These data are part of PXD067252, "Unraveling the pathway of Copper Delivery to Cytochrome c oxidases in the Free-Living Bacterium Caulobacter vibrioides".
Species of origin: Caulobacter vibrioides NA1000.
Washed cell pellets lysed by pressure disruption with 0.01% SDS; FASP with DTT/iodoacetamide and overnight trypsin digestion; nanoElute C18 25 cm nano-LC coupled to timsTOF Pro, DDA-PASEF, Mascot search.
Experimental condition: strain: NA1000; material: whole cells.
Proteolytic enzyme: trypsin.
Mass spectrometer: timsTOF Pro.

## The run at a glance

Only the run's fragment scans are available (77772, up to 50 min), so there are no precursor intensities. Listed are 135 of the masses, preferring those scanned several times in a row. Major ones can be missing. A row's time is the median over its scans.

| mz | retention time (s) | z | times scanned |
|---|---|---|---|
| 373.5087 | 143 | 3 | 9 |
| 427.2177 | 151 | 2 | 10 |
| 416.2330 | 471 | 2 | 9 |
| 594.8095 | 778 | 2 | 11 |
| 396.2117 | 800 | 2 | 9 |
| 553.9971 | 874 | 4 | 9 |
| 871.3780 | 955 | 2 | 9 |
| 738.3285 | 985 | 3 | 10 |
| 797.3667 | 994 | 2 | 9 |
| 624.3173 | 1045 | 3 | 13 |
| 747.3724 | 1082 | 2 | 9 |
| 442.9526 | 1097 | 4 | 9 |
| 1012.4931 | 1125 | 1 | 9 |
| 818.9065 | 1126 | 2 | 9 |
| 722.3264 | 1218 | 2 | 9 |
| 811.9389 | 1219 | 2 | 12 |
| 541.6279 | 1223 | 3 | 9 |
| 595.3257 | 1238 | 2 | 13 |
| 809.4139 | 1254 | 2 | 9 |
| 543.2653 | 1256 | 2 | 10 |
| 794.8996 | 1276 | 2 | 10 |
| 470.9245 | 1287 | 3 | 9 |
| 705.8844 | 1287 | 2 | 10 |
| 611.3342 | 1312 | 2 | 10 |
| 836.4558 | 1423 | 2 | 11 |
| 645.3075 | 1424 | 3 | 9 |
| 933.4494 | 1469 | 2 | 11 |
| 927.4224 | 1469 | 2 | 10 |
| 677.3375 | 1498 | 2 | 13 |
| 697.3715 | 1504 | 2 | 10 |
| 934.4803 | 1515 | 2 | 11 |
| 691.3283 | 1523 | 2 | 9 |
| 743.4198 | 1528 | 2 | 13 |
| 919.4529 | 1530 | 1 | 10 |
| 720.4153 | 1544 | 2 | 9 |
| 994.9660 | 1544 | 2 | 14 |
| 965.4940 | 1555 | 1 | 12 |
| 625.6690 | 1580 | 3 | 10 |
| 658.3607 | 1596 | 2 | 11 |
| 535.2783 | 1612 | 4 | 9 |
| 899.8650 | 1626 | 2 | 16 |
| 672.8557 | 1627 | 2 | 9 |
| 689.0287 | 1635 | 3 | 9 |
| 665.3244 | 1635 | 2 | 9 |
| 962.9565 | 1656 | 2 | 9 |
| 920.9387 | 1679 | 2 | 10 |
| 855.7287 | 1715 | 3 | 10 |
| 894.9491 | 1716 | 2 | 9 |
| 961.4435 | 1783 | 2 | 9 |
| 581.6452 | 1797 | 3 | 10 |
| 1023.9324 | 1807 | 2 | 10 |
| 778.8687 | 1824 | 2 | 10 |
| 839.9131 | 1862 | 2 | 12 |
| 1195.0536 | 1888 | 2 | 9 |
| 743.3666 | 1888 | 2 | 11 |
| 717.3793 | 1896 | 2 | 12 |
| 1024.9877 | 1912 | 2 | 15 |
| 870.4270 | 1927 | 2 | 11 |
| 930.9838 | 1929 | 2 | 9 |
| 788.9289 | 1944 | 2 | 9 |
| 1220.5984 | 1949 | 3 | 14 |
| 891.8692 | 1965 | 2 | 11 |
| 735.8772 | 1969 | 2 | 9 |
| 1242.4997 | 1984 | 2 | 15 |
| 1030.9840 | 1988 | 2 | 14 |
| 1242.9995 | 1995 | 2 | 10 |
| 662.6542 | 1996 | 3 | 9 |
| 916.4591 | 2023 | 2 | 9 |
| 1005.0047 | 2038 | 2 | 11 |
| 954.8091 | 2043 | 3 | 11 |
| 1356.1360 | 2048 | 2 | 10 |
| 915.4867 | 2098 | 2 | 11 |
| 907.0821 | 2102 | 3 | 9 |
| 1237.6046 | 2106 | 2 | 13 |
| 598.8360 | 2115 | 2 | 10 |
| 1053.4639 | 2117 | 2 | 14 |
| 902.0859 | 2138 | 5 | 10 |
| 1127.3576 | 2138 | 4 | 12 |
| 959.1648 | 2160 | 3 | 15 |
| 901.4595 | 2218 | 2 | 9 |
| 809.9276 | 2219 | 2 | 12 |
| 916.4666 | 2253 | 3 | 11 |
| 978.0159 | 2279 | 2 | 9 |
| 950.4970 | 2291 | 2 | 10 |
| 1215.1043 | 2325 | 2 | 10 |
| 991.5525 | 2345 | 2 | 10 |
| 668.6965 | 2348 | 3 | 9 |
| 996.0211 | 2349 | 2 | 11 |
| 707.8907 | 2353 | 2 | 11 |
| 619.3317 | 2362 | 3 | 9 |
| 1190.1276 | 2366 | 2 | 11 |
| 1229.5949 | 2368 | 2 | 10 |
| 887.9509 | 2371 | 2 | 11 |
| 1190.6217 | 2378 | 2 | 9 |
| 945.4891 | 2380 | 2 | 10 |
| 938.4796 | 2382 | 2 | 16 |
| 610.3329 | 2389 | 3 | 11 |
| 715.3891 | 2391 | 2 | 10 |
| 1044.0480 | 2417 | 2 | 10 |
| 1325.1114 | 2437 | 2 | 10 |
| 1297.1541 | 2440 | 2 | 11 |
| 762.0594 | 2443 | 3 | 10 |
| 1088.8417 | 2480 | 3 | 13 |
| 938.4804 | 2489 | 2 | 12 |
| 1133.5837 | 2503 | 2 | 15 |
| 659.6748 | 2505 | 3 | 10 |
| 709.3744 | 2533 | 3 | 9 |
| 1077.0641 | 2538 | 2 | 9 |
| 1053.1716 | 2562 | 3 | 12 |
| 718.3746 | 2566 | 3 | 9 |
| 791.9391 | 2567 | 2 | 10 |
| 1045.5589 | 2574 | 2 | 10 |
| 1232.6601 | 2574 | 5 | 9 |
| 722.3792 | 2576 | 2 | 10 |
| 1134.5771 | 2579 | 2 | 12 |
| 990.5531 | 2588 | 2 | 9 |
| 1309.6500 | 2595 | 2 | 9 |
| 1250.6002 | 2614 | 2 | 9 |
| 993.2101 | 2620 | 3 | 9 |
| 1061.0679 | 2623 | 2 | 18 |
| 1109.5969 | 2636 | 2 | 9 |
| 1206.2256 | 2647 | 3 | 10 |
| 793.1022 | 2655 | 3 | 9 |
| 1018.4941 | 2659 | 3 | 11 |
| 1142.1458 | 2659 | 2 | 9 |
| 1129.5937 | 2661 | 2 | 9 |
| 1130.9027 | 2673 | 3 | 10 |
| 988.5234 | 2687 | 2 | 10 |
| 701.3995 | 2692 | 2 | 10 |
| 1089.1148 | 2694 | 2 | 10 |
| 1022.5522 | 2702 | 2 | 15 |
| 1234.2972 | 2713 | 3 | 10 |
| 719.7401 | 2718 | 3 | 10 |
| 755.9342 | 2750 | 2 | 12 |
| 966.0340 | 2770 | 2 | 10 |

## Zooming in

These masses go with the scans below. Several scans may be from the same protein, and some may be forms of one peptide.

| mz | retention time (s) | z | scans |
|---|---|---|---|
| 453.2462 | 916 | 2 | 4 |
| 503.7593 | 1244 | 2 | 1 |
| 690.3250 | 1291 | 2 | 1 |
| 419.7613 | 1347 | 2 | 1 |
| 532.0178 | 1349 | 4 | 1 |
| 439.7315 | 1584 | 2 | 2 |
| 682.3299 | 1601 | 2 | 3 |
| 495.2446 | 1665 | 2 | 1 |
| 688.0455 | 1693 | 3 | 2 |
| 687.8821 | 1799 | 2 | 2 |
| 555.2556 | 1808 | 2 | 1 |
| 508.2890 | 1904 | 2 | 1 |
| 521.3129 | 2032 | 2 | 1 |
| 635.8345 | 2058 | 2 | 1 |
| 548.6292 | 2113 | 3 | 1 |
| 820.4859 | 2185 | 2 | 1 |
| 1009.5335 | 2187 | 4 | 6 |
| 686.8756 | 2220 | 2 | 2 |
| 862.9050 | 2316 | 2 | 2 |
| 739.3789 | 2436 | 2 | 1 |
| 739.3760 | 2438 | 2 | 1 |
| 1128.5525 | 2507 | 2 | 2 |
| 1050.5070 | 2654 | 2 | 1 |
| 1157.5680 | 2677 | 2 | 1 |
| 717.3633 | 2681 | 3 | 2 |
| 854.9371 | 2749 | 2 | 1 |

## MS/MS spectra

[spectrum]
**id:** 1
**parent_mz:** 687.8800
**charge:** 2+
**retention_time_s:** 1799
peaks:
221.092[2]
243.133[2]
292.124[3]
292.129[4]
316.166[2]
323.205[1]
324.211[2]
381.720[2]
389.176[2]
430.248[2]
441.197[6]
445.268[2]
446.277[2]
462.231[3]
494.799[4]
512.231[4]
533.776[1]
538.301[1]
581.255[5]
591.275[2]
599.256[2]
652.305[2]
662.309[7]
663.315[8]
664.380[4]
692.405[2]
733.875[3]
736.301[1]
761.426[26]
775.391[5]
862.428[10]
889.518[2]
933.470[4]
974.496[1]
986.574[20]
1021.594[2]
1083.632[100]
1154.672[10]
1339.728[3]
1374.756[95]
Ion assignments:
* 221.092 = b2
* 292.129 = b3
* 316.166 = y3-17
* 323.205 = internal PPK
* 389.176 = b4
* 445.268 = y8^2
* 446.277 = y4
* 664.380 = y6
* 761.426 = y7
* 889.518 = y8
* 986.574 = y9
* 1083.632 = y10
* 1154.672 = y11
* 1374.756 = precursor
Peptide candidates:
* GYAPPKPAFIGTR (very strong)
Source protein: Methionine synthase (CCNA_02221, A0A0H3CA50)

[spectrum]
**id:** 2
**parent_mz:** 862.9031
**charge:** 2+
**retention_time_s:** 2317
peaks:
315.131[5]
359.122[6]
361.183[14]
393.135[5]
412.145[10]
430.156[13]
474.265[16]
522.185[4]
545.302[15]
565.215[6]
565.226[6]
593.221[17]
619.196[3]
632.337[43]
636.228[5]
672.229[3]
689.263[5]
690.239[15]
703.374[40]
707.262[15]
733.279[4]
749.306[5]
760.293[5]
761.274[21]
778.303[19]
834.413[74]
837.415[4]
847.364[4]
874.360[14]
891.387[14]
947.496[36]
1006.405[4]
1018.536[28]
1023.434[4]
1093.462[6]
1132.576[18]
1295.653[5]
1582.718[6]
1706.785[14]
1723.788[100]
Ion assignments:
* 315.131 = b4
* 359.122 = internal AGDD
* 361.183 = y3
* 412.145 = b5-18
* 430.156 = b5
* 474.265 = y4
* 545.302 = y5
* 565.226 = a6
* 593.221 = b6
* 632.337 = y6
* 689.263 = b7-18
* 690.239 = b7-17
* 703.374 = y7
* 707.262 = b7
* 760.293 = b8-18
* 761.274 = b8-17
* 778.303 = b8
* 834.413 = y8
* 874.360 = b9-17
* 891.387 = b9
* 947.496 = y9
* 1018.536 = y10
* 1093.462 = b11
* 1132.576 = y11
* 1295.653 = y12
* 1582.718 = y15
Peptide candidates:
* AAGDDYNAIMASALADR (very strong)
Source protein: Methionine synthase (CCNA_02221, A0A0H3CA50)

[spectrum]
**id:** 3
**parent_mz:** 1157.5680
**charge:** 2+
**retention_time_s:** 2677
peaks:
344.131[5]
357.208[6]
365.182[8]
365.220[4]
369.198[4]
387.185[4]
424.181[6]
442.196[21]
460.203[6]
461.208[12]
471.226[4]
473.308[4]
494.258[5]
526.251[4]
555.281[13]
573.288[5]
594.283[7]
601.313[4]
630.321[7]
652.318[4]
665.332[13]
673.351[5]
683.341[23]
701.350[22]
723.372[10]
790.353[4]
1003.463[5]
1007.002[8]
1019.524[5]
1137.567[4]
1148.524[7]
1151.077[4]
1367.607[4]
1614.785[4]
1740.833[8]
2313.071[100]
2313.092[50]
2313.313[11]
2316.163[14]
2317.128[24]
Ion assignments:
* 365.220 = y3
* 442.196 = b5-18
* 460.203 = b5
* 461.208 = internal TEMV
* 494.258 = y4
* 555.281 = b6-18
* 573.288 = b6
* 630.321 = b7
* 652.318 = y6
* 673.351 = a8
* 683.341 = b8-18
* 701.350 = b8
* 723.372 = y7
* 1007.002 = y20^2
Peptide candidates:
* ETASALGAPYVATEMVASAEFAK (strong)
Source protein: tRNA-dihydrouridine synthase (CCNA_01813, A0A0H3CAD3)

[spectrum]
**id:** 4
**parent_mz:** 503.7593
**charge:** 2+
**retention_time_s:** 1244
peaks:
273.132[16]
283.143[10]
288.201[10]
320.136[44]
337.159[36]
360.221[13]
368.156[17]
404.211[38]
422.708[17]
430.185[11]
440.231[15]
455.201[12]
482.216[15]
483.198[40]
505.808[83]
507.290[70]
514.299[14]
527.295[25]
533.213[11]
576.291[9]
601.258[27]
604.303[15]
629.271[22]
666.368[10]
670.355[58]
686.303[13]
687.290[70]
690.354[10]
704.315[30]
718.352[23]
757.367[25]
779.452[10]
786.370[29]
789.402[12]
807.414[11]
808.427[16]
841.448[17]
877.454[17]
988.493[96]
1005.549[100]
Ion assignments:
* 320.136 = b3-17
* 337.159 = b3
* 360.221 = y4
* 404.211 = y7^2
* 482.216 = b4-18
* 483.198 = b4-17
* 507.290 = y5
* 670.355 = y6
* 686.303 = b6-18
* 687.290 = b6-17
* 704.315 = b6
* 807.414 = y7
Peptide candidates:
* QAHYFGVGK (very strong)
Source protein: Methionine synthase (CCNA_02221, A0A0H3CA50)

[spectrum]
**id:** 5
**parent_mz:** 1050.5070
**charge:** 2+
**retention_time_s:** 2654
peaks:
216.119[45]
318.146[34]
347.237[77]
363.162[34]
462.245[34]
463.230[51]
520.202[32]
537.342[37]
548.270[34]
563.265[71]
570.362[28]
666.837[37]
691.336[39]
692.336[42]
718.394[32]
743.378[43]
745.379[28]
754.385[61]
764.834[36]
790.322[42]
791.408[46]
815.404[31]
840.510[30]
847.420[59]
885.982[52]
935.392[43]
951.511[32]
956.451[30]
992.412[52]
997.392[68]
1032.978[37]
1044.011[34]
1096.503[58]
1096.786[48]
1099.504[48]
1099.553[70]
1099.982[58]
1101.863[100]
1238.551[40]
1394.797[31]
Ion assignments:
* 363.162 = b4
* 563.265 = y5
* 691.336 = y6
* 791.408 = b8
* 847.420 = y8
* 1238.551 = y11
Peptide candidates:
* YGAAVVVMAFDEVGQADTEK (strong)
Source protein: Methionine synthase (CCNA_02221, A0A0H3CA50)

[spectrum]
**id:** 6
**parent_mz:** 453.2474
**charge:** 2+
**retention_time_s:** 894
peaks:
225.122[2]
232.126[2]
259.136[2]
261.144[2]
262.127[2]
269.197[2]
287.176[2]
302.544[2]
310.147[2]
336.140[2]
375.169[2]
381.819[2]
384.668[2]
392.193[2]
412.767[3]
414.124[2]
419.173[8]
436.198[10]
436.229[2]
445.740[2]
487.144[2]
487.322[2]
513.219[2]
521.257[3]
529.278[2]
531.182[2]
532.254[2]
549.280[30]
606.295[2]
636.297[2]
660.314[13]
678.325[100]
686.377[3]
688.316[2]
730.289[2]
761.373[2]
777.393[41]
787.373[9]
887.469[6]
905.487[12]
Ion assignments:
* 259.136 = y2-17
* 375.169 = internal IC[+57.0215]T
* 419.173 = y3-17
* 436.198 = y3
* 532.254 = y4-17
* 549.280 = y4
* 660.314 = y5-18
* 678.325 = y5
* 777.393 = y6
* 905.487 = precursor
Peptide candidates:
* KVEIC[+57.0215]TR (very strong)
Source protein: Methionine synthase (CCNA_02221, A0A0H3CA50)

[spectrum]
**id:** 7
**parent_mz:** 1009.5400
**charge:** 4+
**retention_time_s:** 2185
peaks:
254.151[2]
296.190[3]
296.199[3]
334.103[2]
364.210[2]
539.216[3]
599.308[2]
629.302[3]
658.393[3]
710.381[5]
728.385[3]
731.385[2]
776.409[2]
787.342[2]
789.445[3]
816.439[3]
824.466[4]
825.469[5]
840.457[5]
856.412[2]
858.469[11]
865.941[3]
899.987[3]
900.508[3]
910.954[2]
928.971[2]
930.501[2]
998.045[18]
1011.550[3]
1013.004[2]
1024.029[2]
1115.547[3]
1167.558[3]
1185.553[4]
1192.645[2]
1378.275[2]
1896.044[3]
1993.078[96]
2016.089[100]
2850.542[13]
Ion assignments:
* 296.199 = internal PVV
* 710.381 = b7-18
* 728.385 = b7
* 899.987 = y18^2
* 1024.029 = y21-17^2
* 1167.558 = b11-18
* 1185.553 = b11
* 1896.044 = y19
* 1993.078 = y20
* 2850.542 = y29
Peptide candidates:
* AVEVETVEQEAPPPAPVVEAPPPAPAPVAETKPAEPQAPK (weak)
Source protein: Uncharacterized protein (CCNA_03900, A0A0H3IA83), if the peptide is right

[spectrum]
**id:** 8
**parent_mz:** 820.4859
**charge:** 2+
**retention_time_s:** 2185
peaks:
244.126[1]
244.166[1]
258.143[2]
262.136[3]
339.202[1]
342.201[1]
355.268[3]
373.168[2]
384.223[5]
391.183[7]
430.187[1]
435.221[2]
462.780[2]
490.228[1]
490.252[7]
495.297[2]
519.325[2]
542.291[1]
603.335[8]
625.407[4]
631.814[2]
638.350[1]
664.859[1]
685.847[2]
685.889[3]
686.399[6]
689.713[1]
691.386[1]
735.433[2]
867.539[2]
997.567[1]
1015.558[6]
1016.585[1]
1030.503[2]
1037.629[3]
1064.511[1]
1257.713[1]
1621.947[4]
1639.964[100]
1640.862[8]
Ion assignments:
* 244.126 = y2-18
* 262.136 = y2
* 342.201 = internal LVE
* 373.168 = y3-18
* 384.223 = internal GVIN
* 391.183 = y3
* 462.780 = b9^2
* 490.252 = y4
* 519.325 = b10^2
* 603.335 = y5
* 625.407 = b6
* 685.889 = y12^2
* 735.433 = y13^2
* 997.567 = y9-18
* 1015.558 = y9
* 1037.629 = b10
* 1257.713 = y11
* 1639.964 = precursor
Peptide candidates:
* IGVINKGEIILVEDK (very strong)
Source protein: ABC transporter ATP-binding protein (CCNA_03483, A0A0H3CCD9)

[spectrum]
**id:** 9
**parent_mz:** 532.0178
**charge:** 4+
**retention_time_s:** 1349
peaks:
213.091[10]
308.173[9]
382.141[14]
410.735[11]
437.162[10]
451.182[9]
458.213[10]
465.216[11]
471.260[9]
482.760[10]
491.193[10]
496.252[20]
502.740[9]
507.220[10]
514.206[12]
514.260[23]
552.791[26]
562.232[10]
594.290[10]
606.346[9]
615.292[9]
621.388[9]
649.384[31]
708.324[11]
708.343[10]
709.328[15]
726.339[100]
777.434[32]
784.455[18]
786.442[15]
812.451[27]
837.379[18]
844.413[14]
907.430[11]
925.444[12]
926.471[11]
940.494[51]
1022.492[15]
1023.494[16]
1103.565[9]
Ion assignments:
* 496.252 = y4-18
* 502.740 = y9-18^2
* 514.260 = y4
* 708.324 = y6-18
* 709.328 = y6-17
* 726.339 = y6
* 837.379 = y7-17
* 907.430 = y8-18
* 925.444 = y8
* 940.494 = b9
* 1022.492 = y9
* 1023.494 = y9 iso1
* 1103.565 = b10
Peptide candidates:
* YQGIRPAPGYPAQPDHTEK (strong)
Source protein: Methionine synthase (CCNA_02221, A0A0H3CA50)

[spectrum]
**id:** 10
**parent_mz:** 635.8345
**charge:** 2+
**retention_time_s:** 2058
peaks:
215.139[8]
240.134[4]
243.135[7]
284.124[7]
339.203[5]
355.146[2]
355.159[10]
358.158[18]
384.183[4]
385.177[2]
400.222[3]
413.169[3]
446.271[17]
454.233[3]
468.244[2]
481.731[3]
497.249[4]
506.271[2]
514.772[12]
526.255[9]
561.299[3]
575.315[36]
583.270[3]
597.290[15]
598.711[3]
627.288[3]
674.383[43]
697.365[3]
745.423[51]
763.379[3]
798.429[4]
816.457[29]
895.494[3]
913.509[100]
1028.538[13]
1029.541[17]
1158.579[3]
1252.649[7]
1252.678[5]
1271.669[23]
Ion assignments:
* 215.139 = a2
* 240.134 = internal PAA
* 243.135 = b2
* 284.124 = internal DPA
* 339.203 = internal PAAV
* 355.159 = internal DPAA
* 358.158 = b3
* 400.222 = y8-17^2
* 413.169 = internal EDPA
* 446.271 = y4
* 468.244 = internal PAAVE
* 514.772 = y10^2
* 526.255 = b5
* 575.315 = y5
* 597.290 = b6
* 674.383 = y6
* 745.423 = y7
* 816.457 = y8
* 895.494 = y9-18
* 913.509 = y9
* 1028.538 = y10
Peptide candidates:
* LEDPAAVESALR (very strong)
Source protein: tRNA-dihydrouridine synthase (CCNA_01813, A0A0H3CAD3)

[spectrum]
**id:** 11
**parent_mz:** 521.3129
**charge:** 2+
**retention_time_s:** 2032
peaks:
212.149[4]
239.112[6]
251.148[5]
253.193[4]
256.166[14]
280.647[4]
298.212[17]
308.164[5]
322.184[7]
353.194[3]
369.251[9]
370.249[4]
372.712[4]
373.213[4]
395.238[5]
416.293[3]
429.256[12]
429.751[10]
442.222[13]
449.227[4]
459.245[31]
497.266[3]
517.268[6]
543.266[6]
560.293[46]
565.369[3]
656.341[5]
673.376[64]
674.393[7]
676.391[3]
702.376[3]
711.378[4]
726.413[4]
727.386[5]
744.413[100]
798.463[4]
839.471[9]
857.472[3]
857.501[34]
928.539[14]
Ion assignments:
* 239.112 = internal TH
* 256.166 = internal AIA
* 280.647 = y4^2
* 298.212 = b3
* 322.184 = y2
* 369.251 = b4
* 372.712 = y6^2
* 429.256 = y7^2
* 442.222 = y3-17
* 459.245 = y3
* 543.266 = y4-17
* 560.293 = y4
* 565.369 = b6-18
* 656.341 = y5-17
* 673.376 = y5
* 726.413 = y6-18
* 727.386 = y6-17
* 744.413 = y6
* 857.501 = y7
* 928.539 = y8
Peptide candidates:
* LAIAITHFR (very strong)
Source protein: tRNA-dihydrouridine synthase (CCNA_01813, A0A0H3CAD3)

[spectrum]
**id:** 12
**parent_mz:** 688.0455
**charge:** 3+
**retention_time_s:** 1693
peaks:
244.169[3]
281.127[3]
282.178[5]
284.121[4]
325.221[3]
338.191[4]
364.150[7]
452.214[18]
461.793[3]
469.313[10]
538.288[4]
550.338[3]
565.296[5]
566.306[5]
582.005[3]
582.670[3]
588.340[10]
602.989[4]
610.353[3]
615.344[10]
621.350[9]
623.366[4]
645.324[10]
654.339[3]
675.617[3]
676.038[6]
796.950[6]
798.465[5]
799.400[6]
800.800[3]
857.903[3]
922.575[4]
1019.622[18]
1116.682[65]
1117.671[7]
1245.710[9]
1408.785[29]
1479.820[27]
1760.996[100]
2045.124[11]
Ion assignments:
* 244.169 = y2
* 284.121 = b3-18
* 364.150 = internal AYE
* 452.214 = b5-18
* 461.793 = y8^2
* 469.313 = y4
* 550.338 = y10-17^2
* 565.296 = b6-18
* 621.350 = y17^3
* 623.366 = y11^2
* 645.324 = internal PALAYE
* 654.339 = b7
* 796.950 = y14^2
* 799.400 = b8-18
* 922.575 = y8
* 1019.622 = y9
* 1116.682 = y10
* 1245.710 = y11
* 1408.785 = y12
* 1479.820 = y13
* 1760.996 = y16
Peptide candidates:
* EATPALAYEPPPVEKPKPK (very strong)
Source protein: Uncharacterized protein (CCNA_03900, A0A0H3IA83)

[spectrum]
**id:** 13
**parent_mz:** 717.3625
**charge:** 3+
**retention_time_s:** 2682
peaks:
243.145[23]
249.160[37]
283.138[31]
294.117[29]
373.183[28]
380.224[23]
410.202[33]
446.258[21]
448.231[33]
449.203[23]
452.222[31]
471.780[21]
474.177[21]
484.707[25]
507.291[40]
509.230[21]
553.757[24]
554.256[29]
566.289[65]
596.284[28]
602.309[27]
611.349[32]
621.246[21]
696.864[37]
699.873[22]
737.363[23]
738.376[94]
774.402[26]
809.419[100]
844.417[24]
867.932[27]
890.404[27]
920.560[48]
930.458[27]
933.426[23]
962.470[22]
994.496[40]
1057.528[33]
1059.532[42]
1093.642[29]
Ion assignments:
* 373.183 = b3
* 566.289 = y4
* 738.376 = y6
* 809.419 = y7
* 994.496 = y9
* 1057.528 = b9
Peptide candidates:
* FPQILEDDVVGQAATDLYR (strong)
Source protein: Methionine synthase (CCNA_02221, A0A0H3CA50)

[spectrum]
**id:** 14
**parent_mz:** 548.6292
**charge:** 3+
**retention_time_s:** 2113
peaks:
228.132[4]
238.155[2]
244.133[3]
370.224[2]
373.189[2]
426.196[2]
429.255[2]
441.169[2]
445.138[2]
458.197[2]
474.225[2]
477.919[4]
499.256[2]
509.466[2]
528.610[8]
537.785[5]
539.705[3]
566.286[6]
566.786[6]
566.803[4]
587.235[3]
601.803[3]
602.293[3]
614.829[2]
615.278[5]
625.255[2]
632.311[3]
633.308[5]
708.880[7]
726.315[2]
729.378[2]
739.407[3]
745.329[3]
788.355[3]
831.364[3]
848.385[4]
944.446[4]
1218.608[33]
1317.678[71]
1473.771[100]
Ion assignments:
* 228.132 = b3
* 458.197 = internal GERD
* 537.785 = y9^2
* 566.286 = y10^2
* 566.786 = y10^2 iso1
* 615.278 = y5-17
* 632.311 = y5
* 708.880 = y13^2
* 831.364 = y7-17
* 848.385 = y7
* 944.446 = y8-17
* 1218.608 = y11
* 1317.678 = y12
* 1473.771 = y14
Peptide candidates:
* AVGVVSGLLSEGERDR (very strong)
Source protein: Methionine synthase (CCNA_02221, A0A0H3CA50)

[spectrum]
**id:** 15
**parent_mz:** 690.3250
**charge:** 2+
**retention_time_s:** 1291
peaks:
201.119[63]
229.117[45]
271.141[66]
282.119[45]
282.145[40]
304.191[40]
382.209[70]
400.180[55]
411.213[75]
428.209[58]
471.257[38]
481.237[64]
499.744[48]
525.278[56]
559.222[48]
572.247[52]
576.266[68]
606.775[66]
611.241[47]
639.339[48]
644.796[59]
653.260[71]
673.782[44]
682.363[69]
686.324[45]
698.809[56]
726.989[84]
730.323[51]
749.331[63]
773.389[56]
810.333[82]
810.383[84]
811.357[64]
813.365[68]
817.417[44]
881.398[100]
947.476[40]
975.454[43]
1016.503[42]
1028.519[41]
Ion assignments:
* 229.117 = b2
* 282.145 = b3-18
* 428.209 = b5
* 481.237 = b6-18
* 576.266 = y12^2
* 730.323 = b8
* 881.398 = y8
Peptide candidates:
* EVAAGAAC[+57.0215]GSALM[+15.9949]R (strong)
Source protein: tRNA-dihydrouridine synthase (CCNA_01813, A0A0H3CAD3)

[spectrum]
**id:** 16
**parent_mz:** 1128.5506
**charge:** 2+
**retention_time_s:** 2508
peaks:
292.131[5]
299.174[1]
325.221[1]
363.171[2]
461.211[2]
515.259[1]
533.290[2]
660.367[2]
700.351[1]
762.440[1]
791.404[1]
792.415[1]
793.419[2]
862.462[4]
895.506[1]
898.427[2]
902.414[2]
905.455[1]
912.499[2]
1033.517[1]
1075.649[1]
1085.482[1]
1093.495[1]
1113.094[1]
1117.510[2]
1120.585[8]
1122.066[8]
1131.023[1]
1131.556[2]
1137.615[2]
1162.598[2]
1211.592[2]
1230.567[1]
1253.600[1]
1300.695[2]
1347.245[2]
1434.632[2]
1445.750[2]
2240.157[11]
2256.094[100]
Ion assignments:
* 292.131 = b3
* 363.171 = b4
* 660.367 = b7
* 791.404 = b8
* 862.462 = b9
* 1230.567 = y11-17
* 1253.600 = b12
Peptide candidates:
* YGAAVVVMAFDEVGQADTEKR (strong)
Source protein: Methionine synthase (CCNA_02221, A0A0H3CA50)

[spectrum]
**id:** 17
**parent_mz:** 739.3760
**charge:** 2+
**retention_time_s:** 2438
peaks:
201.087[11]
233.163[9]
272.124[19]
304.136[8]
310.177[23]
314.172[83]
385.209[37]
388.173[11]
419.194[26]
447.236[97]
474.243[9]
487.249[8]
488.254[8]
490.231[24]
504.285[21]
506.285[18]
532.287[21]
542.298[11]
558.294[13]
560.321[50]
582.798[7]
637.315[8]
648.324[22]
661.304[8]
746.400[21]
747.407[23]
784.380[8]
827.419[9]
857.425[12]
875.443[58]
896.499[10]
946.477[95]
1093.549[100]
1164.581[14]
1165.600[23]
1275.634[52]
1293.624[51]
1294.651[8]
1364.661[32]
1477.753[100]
Ion assignments:
* 201.087 = internal AE
* 272.124 = internal AEA
* 310.177 = y2
* 314.172 = b3
* 385.209 = b4
* 419.194 = internal AEAF
* 447.236 = y3
* 560.321 = y4
* 582.798 = y9^2
* 746.400 = y5
* 857.425 = y6-18
* 875.443 = y6
* 946.477 = y7
* 1093.549 = y8
* 1164.581 = y9
* 1293.624 = y10
* 1364.661 = y11
* 1477.753 = precursor
Peptide candidates:
* LAEAFAEWLHYK (very strong)
Source protein: Methionine synthase (CCNA_02221, A0A0H3CA50)

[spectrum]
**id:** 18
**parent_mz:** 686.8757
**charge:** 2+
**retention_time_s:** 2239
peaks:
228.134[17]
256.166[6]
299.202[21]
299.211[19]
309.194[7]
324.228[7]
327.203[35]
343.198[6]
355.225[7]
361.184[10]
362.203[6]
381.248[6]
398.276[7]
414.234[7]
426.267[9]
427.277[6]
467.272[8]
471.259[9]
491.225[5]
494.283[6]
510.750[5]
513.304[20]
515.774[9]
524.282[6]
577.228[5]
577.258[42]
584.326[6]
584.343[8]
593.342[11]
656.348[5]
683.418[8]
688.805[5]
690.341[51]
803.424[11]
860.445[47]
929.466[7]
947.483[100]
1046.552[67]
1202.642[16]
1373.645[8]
Relative to scan 14, this peptide measures about 271.13 Da lighter. The peaks in common include that scan's b3. Moved by the same mass: scan 14's y5 to 361.184 (y3 here), y7 to 577.258 (y5 here), y11 to 947.483 (y9 here), y12 to 1046.552 (y10 here), y14 to 1202.642 (y12 here).
Ion assignments:
* 228.134 = b3
* 256.166 = internal VGV
* 309.194 = b4-18
* 327.203 = b4
* 343.198 = internal GVVS
* 361.184 = y3
* 398.276 = a5
* 426.267 = b5
* 513.304 = b6
* 577.258 = y5
* 683.418 = b8
* 690.341 = y6
* 803.424 = y7
* 860.445 = y8
* 929.466 = y9-18
* 947.483 = y9
* 1046.552 = y10
* 1202.642 = y12
Peptide candidates:
* AVGVVSGLLSEGER (very strong)
Source protein: Methionine synthase (CCNA_02221, A0A0H3CA50)

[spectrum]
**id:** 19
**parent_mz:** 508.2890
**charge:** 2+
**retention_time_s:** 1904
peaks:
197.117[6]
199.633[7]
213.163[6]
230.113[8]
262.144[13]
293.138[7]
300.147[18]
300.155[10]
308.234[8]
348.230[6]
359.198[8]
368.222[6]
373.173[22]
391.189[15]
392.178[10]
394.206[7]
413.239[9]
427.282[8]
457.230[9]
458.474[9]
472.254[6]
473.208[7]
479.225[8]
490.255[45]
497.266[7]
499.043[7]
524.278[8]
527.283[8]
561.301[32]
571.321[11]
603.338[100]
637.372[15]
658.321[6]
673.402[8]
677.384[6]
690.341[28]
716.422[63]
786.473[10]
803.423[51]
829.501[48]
Relative to scan 8, this peptide measures about 624.39 Da lighter. Recurring here: scan 8's y3, y4 and y5. Shifted by that mass: scan 8's b10 to 413.239 (b4 here).
Ion assignments:
* 262.144 = y2
* 300.155 = b3
* 373.173 = y3-18
* 391.189 = y3
* 413.239 = b4
* 457.230 = internal LVED
* 490.255 = y4
* 603.338 = y5
* 716.422 = y6
* 829.501 = y7
Peptide candidates:
* GEIILVEDK (very strong)
Source protein: ABC transporter ATP-binding protein (CCNA_03483, A0A0H3CCD9)

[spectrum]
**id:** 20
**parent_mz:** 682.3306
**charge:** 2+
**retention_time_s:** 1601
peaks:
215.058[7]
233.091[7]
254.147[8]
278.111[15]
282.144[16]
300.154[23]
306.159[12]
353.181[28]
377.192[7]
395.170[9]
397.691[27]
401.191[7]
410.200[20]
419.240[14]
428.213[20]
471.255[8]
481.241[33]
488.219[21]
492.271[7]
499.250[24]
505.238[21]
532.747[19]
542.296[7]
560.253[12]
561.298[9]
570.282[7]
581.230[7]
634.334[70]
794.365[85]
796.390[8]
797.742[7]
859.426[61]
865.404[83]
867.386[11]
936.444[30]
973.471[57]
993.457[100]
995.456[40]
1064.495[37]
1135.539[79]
Ion assignments:
* 282.144 = b3-18
* 300.154 = b3
* 306.159 = y2
* 353.181 = b4-18
* 397.691 = y7^2
* 410.200 = b5-18
* 419.240 = y3
* 428.213 = b5
* 471.255 = a6
* 481.241 = b6-18
* 488.219 = y10-18^2
* 499.250 = b6
* 532.747 = y11^2
* 542.296 = a7
* 570.282 = b7
* 634.334 = y6
* 794.365 = y7
* 865.404 = y8
* 936.444 = y9
* 993.457 = y10
* 1064.495 = y11
* 1135.539 = y12
Peptide candidates:
* EVAAGAAC[+57.0215]GSALMR (very strong)
Source protein: tRNA-dihydrouridine synthase (CCNA_01813, A0A0H3CAD3)

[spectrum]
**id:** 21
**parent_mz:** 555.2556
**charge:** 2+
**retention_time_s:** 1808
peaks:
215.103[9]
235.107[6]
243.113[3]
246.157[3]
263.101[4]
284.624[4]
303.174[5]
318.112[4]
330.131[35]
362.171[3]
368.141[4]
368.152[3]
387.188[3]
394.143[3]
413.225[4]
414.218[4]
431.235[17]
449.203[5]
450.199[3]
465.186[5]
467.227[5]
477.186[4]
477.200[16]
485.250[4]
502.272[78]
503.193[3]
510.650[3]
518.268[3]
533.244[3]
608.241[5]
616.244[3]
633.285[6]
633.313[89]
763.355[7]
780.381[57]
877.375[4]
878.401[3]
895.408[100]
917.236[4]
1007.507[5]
Ion assignments:
* 215.103 = b2
* 235.107 = internal DF-28
* 246.157 = y2
* 263.101 = internal DF
* 303.174 = y3
* 330.131 = b3
* 362.171 = internal VDF
* 394.143 = internal DFM
* 413.225 = y4-18
* 431.235 = y4
* 449.203 = a4
* 477.200 = b4
* 485.250 = y5-17
* 502.272 = y5
* 608.241 = b5
* 633.313 = y6
* 763.355 = y7-17
* 780.381 = y7
* 895.408 = y8
Peptide candidates:
* DVDFMAQGAR (very strong)
Source protein: tRNA-dihydrouridine synthase (CCNA_01813, A0A0H3CAD3)

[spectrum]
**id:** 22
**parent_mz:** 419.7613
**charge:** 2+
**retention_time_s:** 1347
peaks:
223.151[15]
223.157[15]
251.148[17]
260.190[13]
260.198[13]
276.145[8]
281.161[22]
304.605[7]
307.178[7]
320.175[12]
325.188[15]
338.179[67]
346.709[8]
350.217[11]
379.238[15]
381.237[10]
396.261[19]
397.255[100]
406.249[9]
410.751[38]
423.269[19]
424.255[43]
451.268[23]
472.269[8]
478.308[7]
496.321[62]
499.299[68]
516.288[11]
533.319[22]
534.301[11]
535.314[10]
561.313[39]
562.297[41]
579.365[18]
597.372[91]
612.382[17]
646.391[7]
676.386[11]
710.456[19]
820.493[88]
Ion assignments:
* 223.157 = internal HL-28
* 251.148 = internal HL
* 260.198 = y2
* 281.161 = b5-18^2
* 325.188 = b3-18
* 338.179 = internal TVH
* 346.709 = b6^2
* 350.217 = internal VHL
* 397.255 = y3
* 410.751 = precursor-18^2
* 424.255 = b4-18
* 451.268 = internal LTVH
* 496.321 = y4
* 561.313 = b5-18
* 562.297 = b5-17
* 579.365 = y5-18
* 597.372 = y5
* 710.456 = y6
Peptide candidates:
* QLTVHLK (very strong)
Source protein: ABC transporter ATP-binding protein (CCNA_03483, A0A0H3CCD9)

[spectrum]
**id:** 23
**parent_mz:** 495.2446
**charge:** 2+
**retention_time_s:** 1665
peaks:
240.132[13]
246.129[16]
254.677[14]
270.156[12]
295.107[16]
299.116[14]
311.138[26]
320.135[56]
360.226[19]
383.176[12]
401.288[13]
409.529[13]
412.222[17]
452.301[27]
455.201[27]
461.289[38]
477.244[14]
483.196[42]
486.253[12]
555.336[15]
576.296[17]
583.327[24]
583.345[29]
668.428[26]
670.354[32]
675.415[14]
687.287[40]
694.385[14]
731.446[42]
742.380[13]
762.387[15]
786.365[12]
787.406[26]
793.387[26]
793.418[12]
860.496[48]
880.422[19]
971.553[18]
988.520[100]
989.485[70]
Relative to scan 4, the neutral mass is about 17.03 Da lighter. Recurring here: that scan's y4 and y6. Shifted by that mass: scan 4's b3 to 320.135, b6 to 687.287.
Ion assignments:
* 320.135 = b3
* 360.226 = y4
* 455.201 = a4
* 483.196 = b4
* 670.354 = y6
* 687.287 = b6
* 786.365 = b7
* 989.485 = precursor
Peptide candidates:
* [-17.0265]-QAHYFGVGK (very strong)
Source protein: Methionine synthase (CCNA_02221, A0A0H3CA50)

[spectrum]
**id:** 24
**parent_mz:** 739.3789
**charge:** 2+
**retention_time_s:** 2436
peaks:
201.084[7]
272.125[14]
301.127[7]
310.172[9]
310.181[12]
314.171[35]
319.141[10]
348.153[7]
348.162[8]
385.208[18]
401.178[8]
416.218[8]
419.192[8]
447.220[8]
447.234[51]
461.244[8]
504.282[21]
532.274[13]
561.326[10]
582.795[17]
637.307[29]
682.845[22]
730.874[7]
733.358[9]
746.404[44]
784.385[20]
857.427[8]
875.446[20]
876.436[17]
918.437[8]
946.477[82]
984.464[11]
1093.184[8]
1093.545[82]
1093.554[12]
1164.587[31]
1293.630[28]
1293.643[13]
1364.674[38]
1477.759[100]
The same precursor as scan 17 and at about the same time. Shared peaks include scan 17's y5, y6, y7, y8, y9, y9^2, y10 and y11.
Ion assignments:
* 272.125 = internal AEA
* 301.127 = internal HY
* 310.172 = y2
* 314.171 = b3
* 348.153 = internal EAF
* 385.208 = b4
* 419.192 = internal AEAF
* 447.234 = y3
* 504.282 = a5
* 532.274 = b5
* 582.795 = y9^2
* 682.845 = y11^2
* 730.874 = precursor-17^2
* 746.404 = y5
* 857.427 = y6-18
* 875.446 = y6
* 918.437 = b8
* 946.477 = y7
* 1093.545 = y8
* 1164.587 = y9
* 1293.630 = y10
* 1364.674 = y11
Peptide candidates:
* LAEAFAEWLHYK (very strong)
Source protein: Methionine synthase (CCNA_02221, A0A0H3CA50)

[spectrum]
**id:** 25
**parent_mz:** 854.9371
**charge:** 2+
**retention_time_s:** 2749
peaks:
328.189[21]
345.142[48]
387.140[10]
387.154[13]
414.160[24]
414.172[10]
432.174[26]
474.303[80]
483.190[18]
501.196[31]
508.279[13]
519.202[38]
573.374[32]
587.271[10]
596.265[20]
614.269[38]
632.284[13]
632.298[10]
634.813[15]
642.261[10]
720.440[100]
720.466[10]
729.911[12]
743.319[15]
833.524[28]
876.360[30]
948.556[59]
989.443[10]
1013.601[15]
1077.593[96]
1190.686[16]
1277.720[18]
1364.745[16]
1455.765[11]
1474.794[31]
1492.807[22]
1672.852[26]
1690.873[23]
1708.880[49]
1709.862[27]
Ion assignments:
* 345.142 = b3
* 414.160 = b4-18
* 432.174 = b4
* 474.303 = y4
* 501.196 = b5-18
* 519.202 = b5
* 573.374 = y5
* 614.269 = b6-18
* 632.284 = b6
* 720.440 = y6
* 743.319 = b7-18
* 833.524 = y7
* 876.360 = b8
* 948.556 = y8
* 989.443 = b9
* 1077.593 = y9
* 1190.686 = y10
* 1277.720 = y11
* 1364.745 = y12
* 1474.794 = y13-18
* 1492.807 = y13
* 1708.880 = precursor
Peptide candidates:
* TDQSSLEDIFVSLVR (very strong)
Source protein: ABC transporter ATP-binding protein (CCNA_03483, A0A0H3CCD9)

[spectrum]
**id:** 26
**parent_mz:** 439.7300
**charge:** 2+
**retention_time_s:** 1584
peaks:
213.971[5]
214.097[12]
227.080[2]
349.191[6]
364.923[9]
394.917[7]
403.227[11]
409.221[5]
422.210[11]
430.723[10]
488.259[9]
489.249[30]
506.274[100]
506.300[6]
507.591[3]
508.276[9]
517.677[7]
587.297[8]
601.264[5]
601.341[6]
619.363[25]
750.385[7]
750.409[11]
Ion assignments:
* 409.221 = y3
* 430.723 = precursor-18^2
* 488.259 = y4-18
* 489.249 = y4-17
* 506.274 = y4
* 619.363 = y5
* 750.385 = y6
Peptide candidates:
* QMLPYAR (very strong)
Source protein: Methionine synthase (CCNA_02221, A0A0H3CA50)

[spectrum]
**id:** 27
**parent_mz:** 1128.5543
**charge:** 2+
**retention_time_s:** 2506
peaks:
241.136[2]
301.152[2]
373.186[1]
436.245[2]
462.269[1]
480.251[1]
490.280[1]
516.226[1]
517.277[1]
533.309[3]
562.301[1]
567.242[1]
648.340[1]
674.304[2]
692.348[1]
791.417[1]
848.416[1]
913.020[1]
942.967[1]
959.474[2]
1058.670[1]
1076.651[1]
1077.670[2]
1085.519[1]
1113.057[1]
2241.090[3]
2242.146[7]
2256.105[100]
Ion assignments:
* 533.309 = y4
* 648.340 = y5
* 791.417 = b8
* 848.416 = y15^2
* 2256.105 = precursor
Peptide candidates:
* YGAAVVVMAFDEVGQADTEKR (weak)
Source protein: Methionine synthase (CCNA_02221, A0A0H3CA50), if the peptide is right

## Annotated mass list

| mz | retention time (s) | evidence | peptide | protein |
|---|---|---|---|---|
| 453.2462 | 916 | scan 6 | KVEIC[+57.0215]TR | Methionine synthase (A0A0H3CA50) |
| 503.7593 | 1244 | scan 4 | QAHYFGVGK | Methionine synthase (A0A0H3CA50) |
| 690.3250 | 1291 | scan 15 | EVAAGAAC[+57.0215]GSALM[+15.9949]R | tRNA-dihydrouridine synthase (A0A0H3CAD3) |
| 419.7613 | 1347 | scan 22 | QLTVHLK | ABC transporter ATP-binding protein (A0A0H3CCD9) |
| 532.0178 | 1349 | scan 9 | YQGIRPAPGYPAQPDHTEK | Methionine synthase (A0A0H3CA50) |
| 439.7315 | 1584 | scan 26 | QMLPYAR | Methionine synthase (A0A0H3CA50) |
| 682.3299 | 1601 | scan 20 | EVAAGAAC[+57.0215]GSALMR | tRNA-dihydrouridine synthase (A0A0H3CAD3) |
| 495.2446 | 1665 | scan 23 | [-17.0265]-QAHYFGVGK | Methionine synthase (A0A0H3CA50) |
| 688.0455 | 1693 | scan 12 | EATPALAYEPPPVEKPKPK | Uncharacterized protein (A0A0H3IA83) |
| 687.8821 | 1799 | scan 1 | GYAPPKPAFIGTR | Methionine synthase (A0A0H3CA50) |
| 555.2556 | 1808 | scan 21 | DVDFMAQGAR | tRNA-dihydrouridine synthase (A0A0H3CAD3) |
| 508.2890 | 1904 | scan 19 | GEIILVEDK | ABC transporter ATP-binding protein (A0A0H3CCD9) |
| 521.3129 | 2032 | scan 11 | LAIAITHFR | tRNA-dihydrouridine synthase (A0A0H3CAD3) |
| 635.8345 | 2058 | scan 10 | LEDPAAVESALR | tRNA-dihydrouridine synthase (A0A0H3CAD3) |
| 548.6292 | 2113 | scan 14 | AVGVVSGLLSEGERDR | Methionine synthase (A0A0H3CA50) |
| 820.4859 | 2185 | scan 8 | IGVINKGEIILVEDK | ABC transporter ATP-binding protein (A0A0H3CCD9) |
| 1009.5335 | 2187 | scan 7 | AVEVETVEQEAPPPAPVVEAPPPAPAPVAETKPAEPQAPK (uncertain) | Uncharacterized protein (A0A0H3IA83), if the peptide is right |
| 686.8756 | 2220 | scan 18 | AVGVVSGLLSEGER | Methionine synthase (A0A0H3CA50) |
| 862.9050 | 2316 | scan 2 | AAGDDYNAIMASALADR | Methionine synthase (A0A0H3CA50) |
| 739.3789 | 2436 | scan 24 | LAEAFAEWLHYK | Methionine synthase (A0A0H3CA50) |
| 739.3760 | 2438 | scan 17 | LAEAFAEWLHYK | Methionine synthase (A0A0H3CA50) |
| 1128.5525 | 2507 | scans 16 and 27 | YGAAVVVMAFDEVGQADTEKR | Methionine synthase (A0A0H3CA50) |
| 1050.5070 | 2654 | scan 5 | YGAAVVVMAFDEVGQADTEK | Methionine synthase (A0A0H3CA50) |
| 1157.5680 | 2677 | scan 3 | ETASALGAPYVATEMVASAEFAK | tRNA-dihydrouridine synthase (A0A0H3CAD3) |
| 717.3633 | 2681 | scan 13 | FPQILEDDVVGQAATDLYR | Methionine synthase (A0A0H3CA50) |
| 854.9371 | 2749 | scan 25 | TDQSSLEDIFVSLVR | ABC transporter ATP-binding protein (A0A0H3CCD9) |

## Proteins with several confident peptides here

- Scans 1, 2, 4, 5, 6, 9, 13, 14, 16, 17, 18, 23, 24 and 26: 12 peptides of Methionine synthase (CCNA_02221, A0A0H3CA50). These scans cover residues 129-156, 204-210, 522-537, 579-591, 619-637, 742-770, 794-812 and 850-858 of its 899 residues. Scan 27 may belong here too.
- Scans 3, 10, 11, 15, 20 and 21: 5 peptides of tRNA-dihydrouridine synthase (CCNA_01813, A0A0H3CAD3). These scans cover residues 31-53, 79-88, 108-121, 260-268 and 313-324 of its 335 residues.
- Scans 8, 19, 22 and 25: 4 peptides of ABC transporter ATP-binding protein (CCNA_03483, A0A0H3CCD9). These scans cover residues 210-224, 235-241 and 297-311 of its 314 residues.